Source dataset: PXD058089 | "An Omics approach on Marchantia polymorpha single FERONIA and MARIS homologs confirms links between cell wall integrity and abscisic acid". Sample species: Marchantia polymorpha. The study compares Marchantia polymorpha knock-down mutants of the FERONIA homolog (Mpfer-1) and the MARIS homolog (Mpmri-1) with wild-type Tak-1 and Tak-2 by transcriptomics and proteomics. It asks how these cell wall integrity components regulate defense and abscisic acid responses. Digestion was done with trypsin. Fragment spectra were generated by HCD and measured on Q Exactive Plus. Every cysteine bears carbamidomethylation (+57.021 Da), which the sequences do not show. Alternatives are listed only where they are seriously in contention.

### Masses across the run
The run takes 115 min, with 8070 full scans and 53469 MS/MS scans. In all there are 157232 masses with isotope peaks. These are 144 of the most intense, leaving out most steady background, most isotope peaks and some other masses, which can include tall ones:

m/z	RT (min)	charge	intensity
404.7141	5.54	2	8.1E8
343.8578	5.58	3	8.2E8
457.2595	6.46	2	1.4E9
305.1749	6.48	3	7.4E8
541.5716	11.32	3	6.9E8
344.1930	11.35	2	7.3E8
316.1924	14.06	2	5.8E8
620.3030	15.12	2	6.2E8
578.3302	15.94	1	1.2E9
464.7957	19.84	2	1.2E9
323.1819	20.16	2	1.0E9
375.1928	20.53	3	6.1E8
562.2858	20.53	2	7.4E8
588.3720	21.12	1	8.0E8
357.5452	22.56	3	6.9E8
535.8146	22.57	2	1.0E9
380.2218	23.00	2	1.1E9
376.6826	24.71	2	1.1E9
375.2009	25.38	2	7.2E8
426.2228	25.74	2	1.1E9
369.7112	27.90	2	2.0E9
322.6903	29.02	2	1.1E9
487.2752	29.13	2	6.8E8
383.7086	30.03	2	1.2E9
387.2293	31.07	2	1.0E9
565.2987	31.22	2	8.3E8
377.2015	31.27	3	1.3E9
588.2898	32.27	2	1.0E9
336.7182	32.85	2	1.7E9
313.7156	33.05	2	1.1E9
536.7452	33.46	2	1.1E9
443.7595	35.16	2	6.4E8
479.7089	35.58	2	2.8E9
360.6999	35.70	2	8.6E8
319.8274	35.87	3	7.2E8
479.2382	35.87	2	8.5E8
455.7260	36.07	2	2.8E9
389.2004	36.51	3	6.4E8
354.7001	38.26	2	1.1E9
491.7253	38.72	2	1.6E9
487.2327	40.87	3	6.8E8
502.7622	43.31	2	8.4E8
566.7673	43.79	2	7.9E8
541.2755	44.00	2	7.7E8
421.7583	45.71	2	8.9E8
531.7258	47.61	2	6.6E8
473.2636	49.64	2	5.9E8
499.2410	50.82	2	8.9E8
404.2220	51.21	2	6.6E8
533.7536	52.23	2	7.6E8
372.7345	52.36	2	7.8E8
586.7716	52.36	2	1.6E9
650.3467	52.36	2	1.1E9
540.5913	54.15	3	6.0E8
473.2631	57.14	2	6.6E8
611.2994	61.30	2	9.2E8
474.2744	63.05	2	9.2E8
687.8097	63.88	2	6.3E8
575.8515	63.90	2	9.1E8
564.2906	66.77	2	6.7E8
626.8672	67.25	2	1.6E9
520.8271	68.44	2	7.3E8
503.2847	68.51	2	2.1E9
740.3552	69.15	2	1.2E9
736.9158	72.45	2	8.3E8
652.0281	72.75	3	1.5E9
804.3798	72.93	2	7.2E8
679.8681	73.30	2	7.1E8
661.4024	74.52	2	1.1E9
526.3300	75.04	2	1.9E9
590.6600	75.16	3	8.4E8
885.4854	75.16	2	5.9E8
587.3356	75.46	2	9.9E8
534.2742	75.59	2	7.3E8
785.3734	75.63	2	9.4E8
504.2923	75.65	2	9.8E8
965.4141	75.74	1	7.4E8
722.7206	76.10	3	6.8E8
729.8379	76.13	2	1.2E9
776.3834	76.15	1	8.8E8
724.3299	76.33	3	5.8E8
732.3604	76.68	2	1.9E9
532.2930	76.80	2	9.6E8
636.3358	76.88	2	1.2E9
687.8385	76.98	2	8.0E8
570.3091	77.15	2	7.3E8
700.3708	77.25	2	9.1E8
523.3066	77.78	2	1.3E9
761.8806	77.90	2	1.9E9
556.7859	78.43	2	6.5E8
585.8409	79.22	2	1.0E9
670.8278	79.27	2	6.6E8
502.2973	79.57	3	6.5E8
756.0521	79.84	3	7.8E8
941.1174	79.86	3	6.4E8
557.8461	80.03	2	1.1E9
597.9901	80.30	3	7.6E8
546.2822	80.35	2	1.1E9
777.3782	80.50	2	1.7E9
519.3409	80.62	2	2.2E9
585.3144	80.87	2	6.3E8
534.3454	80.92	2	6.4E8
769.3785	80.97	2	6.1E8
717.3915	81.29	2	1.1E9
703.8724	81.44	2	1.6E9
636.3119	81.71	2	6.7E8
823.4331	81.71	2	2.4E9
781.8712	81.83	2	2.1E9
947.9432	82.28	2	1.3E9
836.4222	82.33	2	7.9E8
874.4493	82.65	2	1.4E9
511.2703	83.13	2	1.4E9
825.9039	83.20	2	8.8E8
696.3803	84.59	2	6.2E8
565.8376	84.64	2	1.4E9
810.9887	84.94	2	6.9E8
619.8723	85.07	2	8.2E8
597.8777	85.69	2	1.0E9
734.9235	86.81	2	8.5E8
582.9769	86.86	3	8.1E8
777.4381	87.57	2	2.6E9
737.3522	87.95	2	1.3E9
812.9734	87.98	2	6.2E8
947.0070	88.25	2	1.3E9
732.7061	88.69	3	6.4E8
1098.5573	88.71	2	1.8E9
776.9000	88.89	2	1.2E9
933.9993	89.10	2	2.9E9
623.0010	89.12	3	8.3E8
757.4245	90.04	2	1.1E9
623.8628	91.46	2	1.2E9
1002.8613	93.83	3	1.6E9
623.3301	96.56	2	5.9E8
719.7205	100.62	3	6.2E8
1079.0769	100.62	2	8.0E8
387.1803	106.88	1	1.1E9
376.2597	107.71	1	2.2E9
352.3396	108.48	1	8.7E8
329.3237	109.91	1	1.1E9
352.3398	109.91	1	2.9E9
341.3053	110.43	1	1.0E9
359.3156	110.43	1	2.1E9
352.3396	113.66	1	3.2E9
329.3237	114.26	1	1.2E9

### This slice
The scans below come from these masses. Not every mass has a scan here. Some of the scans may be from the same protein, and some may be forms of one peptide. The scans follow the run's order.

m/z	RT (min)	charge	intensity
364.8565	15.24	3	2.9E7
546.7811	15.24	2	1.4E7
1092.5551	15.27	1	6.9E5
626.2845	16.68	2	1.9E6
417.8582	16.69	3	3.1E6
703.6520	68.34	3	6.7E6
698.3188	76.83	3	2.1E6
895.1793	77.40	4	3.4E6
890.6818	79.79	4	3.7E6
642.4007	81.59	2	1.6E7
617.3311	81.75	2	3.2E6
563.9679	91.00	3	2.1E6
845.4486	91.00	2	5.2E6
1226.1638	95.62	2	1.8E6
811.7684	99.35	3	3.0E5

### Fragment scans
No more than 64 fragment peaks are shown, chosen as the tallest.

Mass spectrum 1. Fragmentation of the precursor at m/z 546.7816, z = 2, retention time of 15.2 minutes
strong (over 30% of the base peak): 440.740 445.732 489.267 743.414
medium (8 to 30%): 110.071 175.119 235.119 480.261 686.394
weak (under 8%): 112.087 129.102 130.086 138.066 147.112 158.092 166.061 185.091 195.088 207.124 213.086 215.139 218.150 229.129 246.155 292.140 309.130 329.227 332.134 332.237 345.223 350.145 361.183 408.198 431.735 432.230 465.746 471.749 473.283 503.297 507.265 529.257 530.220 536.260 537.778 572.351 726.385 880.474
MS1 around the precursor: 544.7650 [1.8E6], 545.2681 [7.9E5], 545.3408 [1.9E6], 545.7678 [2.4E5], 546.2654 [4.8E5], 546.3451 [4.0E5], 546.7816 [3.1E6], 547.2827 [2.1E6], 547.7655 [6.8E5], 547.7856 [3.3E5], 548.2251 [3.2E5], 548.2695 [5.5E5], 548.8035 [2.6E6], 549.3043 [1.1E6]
Shortlist:
1. DPHGNVQVAR, high
Protein: Pyrophosphate--fructose 6-phosphate 1-phosphotransferase subunit beta (PFP-BETA, A0A176W3Q8)
Peak labels: 440.740 (y8^2), 743.414 (y7), 489.267 (y9^2), 110.071 (immonium H), 235.119 (PH internal), 175.119 (y1), 686.394 (y6), 880.474 (y8), 537.778 (precursor-18^2), 332.134 (b3-18), 195.088 (HG internal), 350.145 (b3), 432.230 (y8-17^2), 572.351 (y5), 185.091 (a2), 473.283 (y4), 207.124 (PH-28 internal), 246.155 (y2), 112.087 (immonium R-17), 345.223 (y3), 309.130 (HGN internal), 158.092 (y1-17), 229.129 (y2-17), 726.385 (y7-17), 408.198 (HGNV internal), 213.086 (b2), 292.140 (PHG internal)

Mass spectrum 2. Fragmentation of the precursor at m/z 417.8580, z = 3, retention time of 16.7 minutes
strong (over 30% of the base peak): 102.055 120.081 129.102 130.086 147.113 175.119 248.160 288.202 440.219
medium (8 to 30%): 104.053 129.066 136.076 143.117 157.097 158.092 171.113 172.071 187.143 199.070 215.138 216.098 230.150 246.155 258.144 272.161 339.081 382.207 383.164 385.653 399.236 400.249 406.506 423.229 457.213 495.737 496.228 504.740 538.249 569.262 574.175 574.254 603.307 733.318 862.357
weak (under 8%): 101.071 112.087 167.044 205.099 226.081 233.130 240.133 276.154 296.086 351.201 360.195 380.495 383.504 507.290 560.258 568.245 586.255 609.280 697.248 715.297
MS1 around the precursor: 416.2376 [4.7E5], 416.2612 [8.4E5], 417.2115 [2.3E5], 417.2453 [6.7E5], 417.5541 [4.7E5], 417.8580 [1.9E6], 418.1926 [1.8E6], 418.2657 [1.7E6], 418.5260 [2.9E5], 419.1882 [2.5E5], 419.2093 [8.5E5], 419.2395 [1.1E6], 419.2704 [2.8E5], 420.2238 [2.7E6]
Shortlist:
1. NEENRADFEK, high
Protein: UMP-CMP kinase (AXG93_2265s1060, A0A176WCD6)
Peak labels: 147.113 (y1), 129.102 (y1-18), 440.219 (y7^2), 130.086 (y1-17), 102.055 (immonium E), 120.081 (immonium F), 504.740 (y8^2), 258.144 (y2-18), 569.262 (y9^2), 495.737 (y8-18^2), 538.249 (y4), 216.098 (a2), 457.213 (NRAD internal), 496.228 (y8-17^2), 276.154 (y2), 560.258 (y9-18^2), 226.081 (b2-18), 112.087 (immonium R-17)

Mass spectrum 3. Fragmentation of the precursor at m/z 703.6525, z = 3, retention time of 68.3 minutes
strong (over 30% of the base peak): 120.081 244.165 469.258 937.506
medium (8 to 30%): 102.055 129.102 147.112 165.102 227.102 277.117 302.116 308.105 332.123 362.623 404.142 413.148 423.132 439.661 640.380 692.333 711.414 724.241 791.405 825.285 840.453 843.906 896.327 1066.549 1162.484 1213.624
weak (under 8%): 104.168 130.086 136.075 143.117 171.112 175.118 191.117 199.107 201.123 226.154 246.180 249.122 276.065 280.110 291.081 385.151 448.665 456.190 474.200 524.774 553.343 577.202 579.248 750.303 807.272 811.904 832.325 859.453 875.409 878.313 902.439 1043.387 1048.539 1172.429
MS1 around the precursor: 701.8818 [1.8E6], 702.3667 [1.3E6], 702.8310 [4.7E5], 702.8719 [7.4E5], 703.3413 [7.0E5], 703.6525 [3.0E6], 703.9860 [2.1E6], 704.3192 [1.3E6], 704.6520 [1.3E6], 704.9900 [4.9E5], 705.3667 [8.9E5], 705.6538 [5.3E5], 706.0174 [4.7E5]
Shortlist:
1. FCDPGM[Oxidation]TAFEPEASGHLVK, high
Protein: UMP-CMP kinase (AXG93_2265s1060, A0A176WCD6)
Peak labels: 120.081 (immonium F), 937.506 (y9), 469.258 (y9^2), 896.327 (b8), 711.414 (y7), 129.102 (y1-18), 423.132 (b3), 1213.624 (y11), 227.102 (EP internal), 277.117 (FE internal), 102.055 (immonium E), 147.112 (y1), 308.105 (b2), 843.906 (y16^2), 1066.549 (y10), 724.241 (b6), 840.453 (y8), 825.285 (b7), 302.116 (PGM[Oxidation] internal), 640.380 (y6), 524.774 (y10-18^2), 807.272 (b7-18), 579.248 (PEASGH internal), 276.065 (CD internal), 577.202 (b5), 199.107 (EP-28 internal), 1043.387 (b9), 878.313 (b8-18), 130.086 (y1-17), 1048.539 (y10-18), 249.122 (FE-28 internal), 474.200 (PGM[Oxidation]TA internal), 1172.429 (b10), 280.110 (a2), 811.904 (y16-64^2), 246.180 (y2), 832.325 (b8-64), 553.343 (y5)

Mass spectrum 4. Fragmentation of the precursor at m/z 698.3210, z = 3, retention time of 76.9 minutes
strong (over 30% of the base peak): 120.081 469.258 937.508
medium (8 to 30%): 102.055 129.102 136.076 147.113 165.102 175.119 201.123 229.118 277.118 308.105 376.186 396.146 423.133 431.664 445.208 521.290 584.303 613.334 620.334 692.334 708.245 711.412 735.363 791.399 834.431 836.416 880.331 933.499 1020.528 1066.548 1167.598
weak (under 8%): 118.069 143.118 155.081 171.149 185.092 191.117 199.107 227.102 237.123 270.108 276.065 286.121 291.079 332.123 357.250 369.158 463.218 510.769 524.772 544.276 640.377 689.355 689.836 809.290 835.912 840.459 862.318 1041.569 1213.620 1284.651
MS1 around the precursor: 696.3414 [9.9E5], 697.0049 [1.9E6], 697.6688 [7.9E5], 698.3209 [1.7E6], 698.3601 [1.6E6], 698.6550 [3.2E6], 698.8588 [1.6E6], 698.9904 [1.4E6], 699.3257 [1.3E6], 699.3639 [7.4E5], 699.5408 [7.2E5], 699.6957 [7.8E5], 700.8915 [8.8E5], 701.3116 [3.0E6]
Compared with scan 3, the neutral mass is about 15.99 Da lighter. Recurring here: scan 3's y1, y6, y7, y8, y9, y9^2, y10 and y11. Shifted by that mass, divided by the ion's charge: scan 3's b6 to 708.245, b7 to 809.290, b8 to 880.331, y16^2 to 835.912.
Shortlist:
1. FCDPGMTAFEPEASGHLVK, high
Protein: UMP-CMP kinase (AXG93_2265s1060, A0A176WCD6)
Peak labels: 120.081 (immonium F), 937.508 (y9), 469.258 (y9^2), 880.331 (b8), 711.412 (y7), 445.208 (AFEP internal), 147.113 (y1), 102.055 (immonium E), 423.133 (b3), 308.105 (b2), 708.245 (b6), 129.102 (y1-18), 1066.548 (y10), 836.416 (y16^2+i), 277.118 (FE internal), 227.102 (EP internal), 840.459 (y8), 835.912 (y16^2), 276.065 (CD internal), 1213.620 (y11), 199.107 (EP-28 internal), 155.081 (PG internal), 270.108 (DPG internal), 640.377 (y6), 809.290 (b7), 1284.651 (y12), 862.318 (b8-18), 524.772 (y10-18^2), 286.121 (PGM internal)
Likely co-fragmented peptide: DIFSVVDSETKR (2+, m/z 698.36): 175.119 (y1), 229.118 (b2), 376.186 (b3), 463.218 (b4), 620.334 (y5), 735.363 (y6), 834.431 (y7), 933.499 (y8), 1020.528 (y9), 1167.598 (y10)

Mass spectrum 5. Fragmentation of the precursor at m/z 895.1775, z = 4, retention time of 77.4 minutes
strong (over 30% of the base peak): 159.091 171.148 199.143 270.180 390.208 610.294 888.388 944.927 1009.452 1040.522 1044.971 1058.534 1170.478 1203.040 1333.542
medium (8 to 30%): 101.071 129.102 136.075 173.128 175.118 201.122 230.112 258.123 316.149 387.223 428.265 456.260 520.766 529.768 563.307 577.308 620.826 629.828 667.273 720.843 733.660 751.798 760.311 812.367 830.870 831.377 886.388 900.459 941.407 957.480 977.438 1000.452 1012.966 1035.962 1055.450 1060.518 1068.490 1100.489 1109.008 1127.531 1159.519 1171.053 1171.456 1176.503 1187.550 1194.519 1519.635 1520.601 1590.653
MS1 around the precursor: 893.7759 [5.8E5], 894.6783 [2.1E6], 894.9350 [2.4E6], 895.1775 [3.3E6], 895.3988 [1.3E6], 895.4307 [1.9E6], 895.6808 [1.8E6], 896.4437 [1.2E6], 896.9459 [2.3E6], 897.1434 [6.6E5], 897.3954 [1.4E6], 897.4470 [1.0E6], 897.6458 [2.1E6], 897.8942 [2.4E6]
Shortlist:
1. ISDVKDELGTISTQAELDEQTDAEKEEIM[Oxidation]GHK at M+2, fairly high
Protein: DUF7906 domain-containing protein (Mp_4g06720, A0AAF6B749)
Peak labels: 1044.971 (y18^2), 1009.452 (y17^2), 1203.040 (y21^2), 1058.534 (b10), 1040.522 (b10-18), 944.927 (y16^2), 888.388 (y15^2), 1100.489 (y19-17^2), 520.766 (b10-18^2), 1109.008 (y19^2), 1159.519 (y20^2), 1012.966 (y18-64^2), 201.122 (b2), 129.102 (y1-18), 831.377 (y14^2+i), 577.308 (b11-18^2), 830.870 (y14^2), 900.459 (b8), 1000.452 (y17-18^2), 101.071 (immonium Q), 620.826 (b12-18^2), 173.128 (a2), 316.149 (b3), 957.480 (b9), 1035.962 (y18-18^2), 1194.519 (y21-17^2), 230.112 (TQ internal), 529.768 (b10^2), 1187.550 (y10), 629.828 (b12^2)

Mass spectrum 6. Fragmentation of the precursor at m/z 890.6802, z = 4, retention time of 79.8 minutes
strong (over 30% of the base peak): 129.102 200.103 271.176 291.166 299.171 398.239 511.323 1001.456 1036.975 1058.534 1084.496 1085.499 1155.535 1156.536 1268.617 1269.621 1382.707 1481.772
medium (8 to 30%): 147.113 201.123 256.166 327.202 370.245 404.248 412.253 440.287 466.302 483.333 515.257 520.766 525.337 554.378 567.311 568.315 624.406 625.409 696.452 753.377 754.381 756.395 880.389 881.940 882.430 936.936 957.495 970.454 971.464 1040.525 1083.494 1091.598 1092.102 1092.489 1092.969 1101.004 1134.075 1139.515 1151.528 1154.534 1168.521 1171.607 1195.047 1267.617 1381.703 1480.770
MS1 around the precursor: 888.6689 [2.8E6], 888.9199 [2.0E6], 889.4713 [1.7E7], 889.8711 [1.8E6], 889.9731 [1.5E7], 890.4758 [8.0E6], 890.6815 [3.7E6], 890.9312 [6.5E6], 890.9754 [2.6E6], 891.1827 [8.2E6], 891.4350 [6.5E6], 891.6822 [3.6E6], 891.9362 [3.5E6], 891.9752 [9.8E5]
Shortlist:
1. ISDVKDELGTISTQAELDEQTDAEKEEIMGHK, fairly high
Protein: DUF7906 domain-containing protein (Mp_4g06720, A0AAF6B749)
Peak labels: 1036.975 (y18^2), 1001.456 (y17^2), 129.102 (y1-18), 1058.534 (b10), 936.936 (y16^2), 880.389 (y15^2), 1040.525 (b10-18), 520.766 (b10-18^2), 1101.004 (y19^2), 1092.489 (y19-17^2), 1151.528 (y20^2), 201.123 (b2), 147.113 (y1), 957.495 (b9)

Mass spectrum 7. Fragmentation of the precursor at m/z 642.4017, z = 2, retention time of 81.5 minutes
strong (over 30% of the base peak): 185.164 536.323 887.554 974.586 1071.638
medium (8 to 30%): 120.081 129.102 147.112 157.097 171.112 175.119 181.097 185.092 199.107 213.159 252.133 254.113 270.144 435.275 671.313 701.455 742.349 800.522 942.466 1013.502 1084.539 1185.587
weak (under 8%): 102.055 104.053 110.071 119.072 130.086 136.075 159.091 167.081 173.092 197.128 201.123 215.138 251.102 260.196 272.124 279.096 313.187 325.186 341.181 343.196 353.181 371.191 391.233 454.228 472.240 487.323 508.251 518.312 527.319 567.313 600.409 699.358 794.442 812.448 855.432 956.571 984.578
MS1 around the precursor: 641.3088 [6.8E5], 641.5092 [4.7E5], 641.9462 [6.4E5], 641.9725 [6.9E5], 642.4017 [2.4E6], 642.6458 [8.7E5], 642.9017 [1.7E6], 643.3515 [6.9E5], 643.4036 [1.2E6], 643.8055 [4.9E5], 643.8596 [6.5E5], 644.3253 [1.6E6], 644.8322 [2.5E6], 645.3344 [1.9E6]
Shortlist:
1. IVPSSVTINLLK, high
Protein: UMP-CMP kinase (AXG93_2265s1060, A0A176WCD6)
Peak labels: 536.323 (y10^2), 185.164 (a2), 1071.638 (y10), 974.586 (y9), 887.554 (y8), 185.092 (PS internal), 701.455 (y6), 213.159 (b2), 157.097 (PS-28 internal), 147.112 (y1), 435.275 (y8-18^2), 800.522 (y7), 254.113 (PSS-18 internal), 129.102 (y1-18), 272.124 (PSS internal), 201.123 (VT internal), 487.323 (y4), 215.138 (TI internal), 600.409 (y5), 527.319 (y10-18^2), 197.128 (VP internal), 130.086 (y1-17), 260.196 (y2), 167.081 (PS-18 internal), 371.191 (VPSS internal), 472.240 (PSSVT internal), 956.571 (y9-18)

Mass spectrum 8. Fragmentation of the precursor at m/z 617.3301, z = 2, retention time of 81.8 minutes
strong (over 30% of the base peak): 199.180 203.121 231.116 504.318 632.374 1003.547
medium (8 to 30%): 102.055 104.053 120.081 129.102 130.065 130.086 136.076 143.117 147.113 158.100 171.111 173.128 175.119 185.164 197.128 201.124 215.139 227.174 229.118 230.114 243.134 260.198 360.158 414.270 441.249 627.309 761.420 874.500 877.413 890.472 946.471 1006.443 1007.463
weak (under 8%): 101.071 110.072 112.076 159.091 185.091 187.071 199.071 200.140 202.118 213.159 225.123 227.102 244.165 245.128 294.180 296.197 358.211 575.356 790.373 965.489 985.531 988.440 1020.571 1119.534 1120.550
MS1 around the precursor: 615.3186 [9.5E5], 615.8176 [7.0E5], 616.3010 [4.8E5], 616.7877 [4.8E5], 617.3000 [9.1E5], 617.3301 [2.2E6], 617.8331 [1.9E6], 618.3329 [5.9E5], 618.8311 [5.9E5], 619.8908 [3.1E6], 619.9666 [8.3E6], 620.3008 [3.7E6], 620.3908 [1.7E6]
Shortlist:
1. MVELEGAPFLK, high
Protein: Pyrophosphate--fructose 6-phosphate 1-phosphotransferase subunit beta (PFP-BETA, A0A176W3Q8)
Peak labels: 203.121 (a2), 504.318 (y4), 231.116 (b2), 1003.547 (y9), 632.374 (y6), 761.420 (y7), 360.158 (b3), 874.500 (y8), 120.081 (immonium F), 147.113 (y1), 129.102 (y1-18), 104.053 (immonium M), 130.086 (y1-17), 215.139 (EL-28 internal), 201.124 (VE-28 internal), 102.055 (immonium E), 260.198 (y2), 229.118 (VE internal), 243.134 (EL internal), 245.128 (PF internal), 985.531 (y9-18), 358.211 (PFL internal), 225.123 (EL-18 internal), 187.071 (EG internal), 575.356 (y5)

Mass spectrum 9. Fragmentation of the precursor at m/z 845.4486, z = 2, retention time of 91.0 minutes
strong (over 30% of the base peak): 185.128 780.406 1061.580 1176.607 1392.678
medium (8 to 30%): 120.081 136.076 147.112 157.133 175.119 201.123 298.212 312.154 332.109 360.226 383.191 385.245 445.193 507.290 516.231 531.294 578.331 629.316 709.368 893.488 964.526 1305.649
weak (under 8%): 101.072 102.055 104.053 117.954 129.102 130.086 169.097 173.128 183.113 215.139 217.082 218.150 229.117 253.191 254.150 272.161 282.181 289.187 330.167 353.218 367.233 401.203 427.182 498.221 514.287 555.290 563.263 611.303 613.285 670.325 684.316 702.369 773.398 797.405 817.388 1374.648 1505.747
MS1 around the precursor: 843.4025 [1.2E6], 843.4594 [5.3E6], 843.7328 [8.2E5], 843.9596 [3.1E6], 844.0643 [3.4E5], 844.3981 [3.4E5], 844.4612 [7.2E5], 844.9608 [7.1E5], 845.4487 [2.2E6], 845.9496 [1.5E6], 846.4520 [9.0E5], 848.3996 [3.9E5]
Shortlist:
1. LALSEDPALAMAFAAAK, high
Protein: DUF7906 domain-containing protein (Mp_4g06720, A0AAF6B749)
Peak labels: 1061.580 (y11), 185.128 (b2), 1392.678 (y14), 1176.607 (y12), 780.406 (y8), 1305.649 (y13), 298.212 (b3), 445.193 (LSED internal), 157.133 (a2), 201.123 (y2-17), 709.368 (y7), 332.109 (SED internal), 120.081 (immonium F), 578.331 (y6), 531.294 (y11^2), 893.488 (y9), 507.290 (y5), 312.154 (LSE-18 internal), 385.245 (b4), 629.316 (b6), 964.526 (y10), 147.112 (y1), 360.226 (y4), 129.102 (y1-18), 169.097 (PA internal), 330.167 (LSE internal), 289.187 (y3), 217.082 (SE internal), 272.161 (y3-17), 401.203 (ALSE internal), 797.405 (b8), 367.233 (b4-18), 218.150 (y2), 130.086 (y1-17), 104.053 (immonium M), 611.303 (b6-18), 102.055 (immonium E), 514.287 (b5), 353.218 (PALA internal), 282.181 (PAL internal)

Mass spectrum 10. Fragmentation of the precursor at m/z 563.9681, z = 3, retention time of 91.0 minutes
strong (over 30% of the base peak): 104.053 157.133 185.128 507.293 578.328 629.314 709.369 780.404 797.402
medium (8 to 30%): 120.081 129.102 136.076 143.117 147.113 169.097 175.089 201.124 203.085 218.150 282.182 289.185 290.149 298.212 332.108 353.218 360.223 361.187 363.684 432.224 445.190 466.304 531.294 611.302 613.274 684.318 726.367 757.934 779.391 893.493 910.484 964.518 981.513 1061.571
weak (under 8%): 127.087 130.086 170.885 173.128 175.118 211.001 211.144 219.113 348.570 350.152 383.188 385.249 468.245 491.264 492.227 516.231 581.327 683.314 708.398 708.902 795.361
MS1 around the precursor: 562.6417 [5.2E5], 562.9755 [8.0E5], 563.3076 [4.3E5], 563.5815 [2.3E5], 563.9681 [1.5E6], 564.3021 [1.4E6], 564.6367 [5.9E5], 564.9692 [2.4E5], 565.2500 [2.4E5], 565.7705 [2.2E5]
The same neutral mass as scan 9, at another charge and at about the same time. Recurring here: scan 9's y5, y6, y7, y8, y9, y10, y11 and y11^2.
Shortlist:
1. LALSEDPALAMAFAAAK, high
Protein: DUF7906 domain-containing protein (Mp_4g06720, A0AAF6B749)
Peak labels: 780.404 (y8), 797.402 (b8), 709.369 (y7), 578.328 (y6), 185.128 (b2), 157.133 (a2), 629.314 (b6), 507.293 (y5), 104.053 (immonium M), 893.493 (y9), 360.223 (y4), 289.185 (y3), 120.081 (immonium F), 218.150 (y2), 175.089 (AM-28 internal), 203.085 (AM internal), 169.097 (PA internal), 445.190 (LSED internal), 147.113 (y1), 531.294 (y11^2), 611.302 (b6-18), 910.484 (b9), 361.187 (AFAA internal), 1061.571 (y11), 779.391 (b8-18), 332.108 (SED internal), 353.218 (PALA internal), 964.518 (y10), 290.149 (AFA internal), 298.212 (b3), 981.513 (b10), 129.102 (y1-18), 282.182 (PAL internal), 201.124 (y2-17), 726.367 (b7), 350.152 (MAF internal), 130.086 (y1-17), 219.113 (AF internal), 385.249 (b4)

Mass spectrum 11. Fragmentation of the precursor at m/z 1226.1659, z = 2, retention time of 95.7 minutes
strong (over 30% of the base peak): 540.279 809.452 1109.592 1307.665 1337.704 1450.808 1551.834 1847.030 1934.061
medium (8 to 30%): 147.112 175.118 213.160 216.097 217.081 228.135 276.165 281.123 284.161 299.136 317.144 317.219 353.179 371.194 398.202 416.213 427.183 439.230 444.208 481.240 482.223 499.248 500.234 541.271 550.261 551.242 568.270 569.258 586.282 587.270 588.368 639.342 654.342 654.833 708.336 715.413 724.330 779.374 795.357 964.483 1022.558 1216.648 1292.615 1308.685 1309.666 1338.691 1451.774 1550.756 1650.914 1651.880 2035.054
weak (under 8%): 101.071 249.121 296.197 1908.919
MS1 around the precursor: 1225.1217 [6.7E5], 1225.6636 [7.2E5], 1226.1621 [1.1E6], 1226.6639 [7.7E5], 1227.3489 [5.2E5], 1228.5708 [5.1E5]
Shortlist:
1. QSTVTSPVVTLLDSNVGLVTYTR at M+1, high
Protein: UMP-CMP kinase (AXG93_2265s1060, A0A176WCD6)
Peak labels: 1847.030 (y17), 1551.834 (y14), 1109.592 (y10), 1337.704 (y12), 540.279 (y4), 1450.808 (y13), 809.452 (y7), 1934.061 (y18), 1216.648 (precursor-18^2), 1650.914 (y15), 299.136 (b3-18), 398.202 (b4-18), 586.282 (b6-18), 216.097 (b2), 175.118 (y1), 499.248 (b5-18), 416.213 (b4), 639.342 (y5), 500.234 (b5-17), 317.144 (b3), 276.165 (y2), 439.230 (y3), 587.270 (b6-17), 213.160 (LV internal), 1022.558 (y9), 284.161 (SPV internal), 296.197 (PVV internal), 101.071 (a1)

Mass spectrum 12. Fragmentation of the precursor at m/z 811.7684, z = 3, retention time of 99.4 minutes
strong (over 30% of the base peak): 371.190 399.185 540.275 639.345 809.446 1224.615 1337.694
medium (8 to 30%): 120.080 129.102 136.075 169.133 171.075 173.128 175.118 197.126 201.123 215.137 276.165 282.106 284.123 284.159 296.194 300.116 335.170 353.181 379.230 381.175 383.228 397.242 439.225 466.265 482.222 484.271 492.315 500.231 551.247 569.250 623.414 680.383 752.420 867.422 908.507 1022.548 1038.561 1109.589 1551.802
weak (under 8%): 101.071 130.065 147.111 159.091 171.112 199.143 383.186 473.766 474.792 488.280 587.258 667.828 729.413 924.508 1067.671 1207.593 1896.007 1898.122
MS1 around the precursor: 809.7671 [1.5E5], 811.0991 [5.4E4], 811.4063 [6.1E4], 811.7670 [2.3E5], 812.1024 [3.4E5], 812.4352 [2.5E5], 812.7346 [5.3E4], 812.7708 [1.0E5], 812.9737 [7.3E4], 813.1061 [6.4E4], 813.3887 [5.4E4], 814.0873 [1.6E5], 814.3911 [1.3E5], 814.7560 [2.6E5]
Shortlist:
1. [Gln->pyro-Glu]-QSTVTSPVVTLLDSNVGLVTYTR, high
Protein: UMP-CMP kinase (AXG93_2265s1060, A0A176WCD6)
Peak labels: 809.446 (y7), 371.190 (a4), 1224.615 (y11), 540.275 (y4), 639.345 (y5), 1337.694 (y12), 399.185 (b4), 482.222 (b5-18), 500.231 (b5), 569.250 (b6-18), 1109.589 (y10), 296.194 (PVV internal), 197.126 (PV internal), 908.507 (y8), 175.118 (y1), 136.075 (immonium Y), 381.175 (b4-18), 752.420 (y6), 201.123 (TV internal), 284.159 (SPV internal), 173.128 (TV-28 internal), 215.137 (TL internal), 300.116 (b3), 397.242 (PVVT internal), 439.225 (y3), 282.106 (b3-18), 171.075 (a2), 276.165 (y2), 383.228 (SPVV internal), 169.133 (PV-28 internal), 1022.548 (y9), 199.143 (VV internal), 171.112 (GL internal), 1207.593 (y11-17), 587.258 (b6), 101.071 (immonium Q)

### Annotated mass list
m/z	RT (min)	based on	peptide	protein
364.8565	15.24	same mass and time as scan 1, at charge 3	DPHGNVQVAR	PFP-BETA
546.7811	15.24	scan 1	DPHGNVQVAR	PFP-BETA
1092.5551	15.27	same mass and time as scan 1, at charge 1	DPHGNVQVAR	PFP-BETA
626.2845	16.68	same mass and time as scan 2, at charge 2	NEENRADFEK	UMP-CMP kinase (A0A176WCD6)
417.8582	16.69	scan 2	NEENRADFEK	UMP-CMP kinase (A0A176WCD6)
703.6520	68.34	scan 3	FCDPGM[Oxidation]TAFEPEASGHLVK	UMP-CMP kinase (A0A176WCD6)
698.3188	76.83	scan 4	FCDPGMTAFEPEASGHLVK	UMP-CMP kinase (A0A176WCD6)
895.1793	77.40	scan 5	ISDVKDELGTISTQAELDEQTDAEKEEIM[Oxidation]GHK at M+2	DUF7906 domain-containing protein (A0AAF6B749)
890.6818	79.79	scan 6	ISDVKDELGTISTQAELDEQTDAEKEEIMGHK	DUF7906 domain-containing protein (A0AAF6B749)
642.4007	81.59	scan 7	IVPSSVTINLLK	UMP-CMP kinase (A0A176WCD6)
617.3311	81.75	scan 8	MVELEGAPFLK	PFP-BETA
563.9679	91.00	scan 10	LALSEDPALAMAFAAAK	DUF7906 domain-containing protein (A0AAF6B749)
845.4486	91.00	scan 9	LALSEDPALAMAFAAAK	DUF7906 domain-containing protein (A0AAF6B749)
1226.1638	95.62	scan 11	QSTVTSPVVTLLDSNVGLVTYTR at M+1	UMP-CMP kinase (A0A176WCD6)
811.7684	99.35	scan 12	[Gln->pyro-Glu]-QSTVTSPVVTLLDSNVGLVTYTR	UMP-CMP kinase (A0A176WCD6)

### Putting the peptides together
- Scans 1 and 8: 2 peptides of Pyrophosphate--fructose 6-phosphate 1-phosphotransferase subunit beta (PFP-BETA, A0A176W3Q8). These scans cover residues 391-400 and 512-522 of its 565 residues.
- Scans 2, 3, 4, 7, 11 and 12: 4 peptides of UMP-CMP kinase (AXG93_2265s1060, A0A176WCD6). These scans cover residues 172-183, 202-211, 323-341 and 365-387 of its 555 residues.
- Scans 5, 6, 9 and 10: 2 peptides of DUF7906 domain-containing protein (Mp_4g06720, A0AAF6B749). These scans cover residues 518-549 and 659-675 of its 978 residues.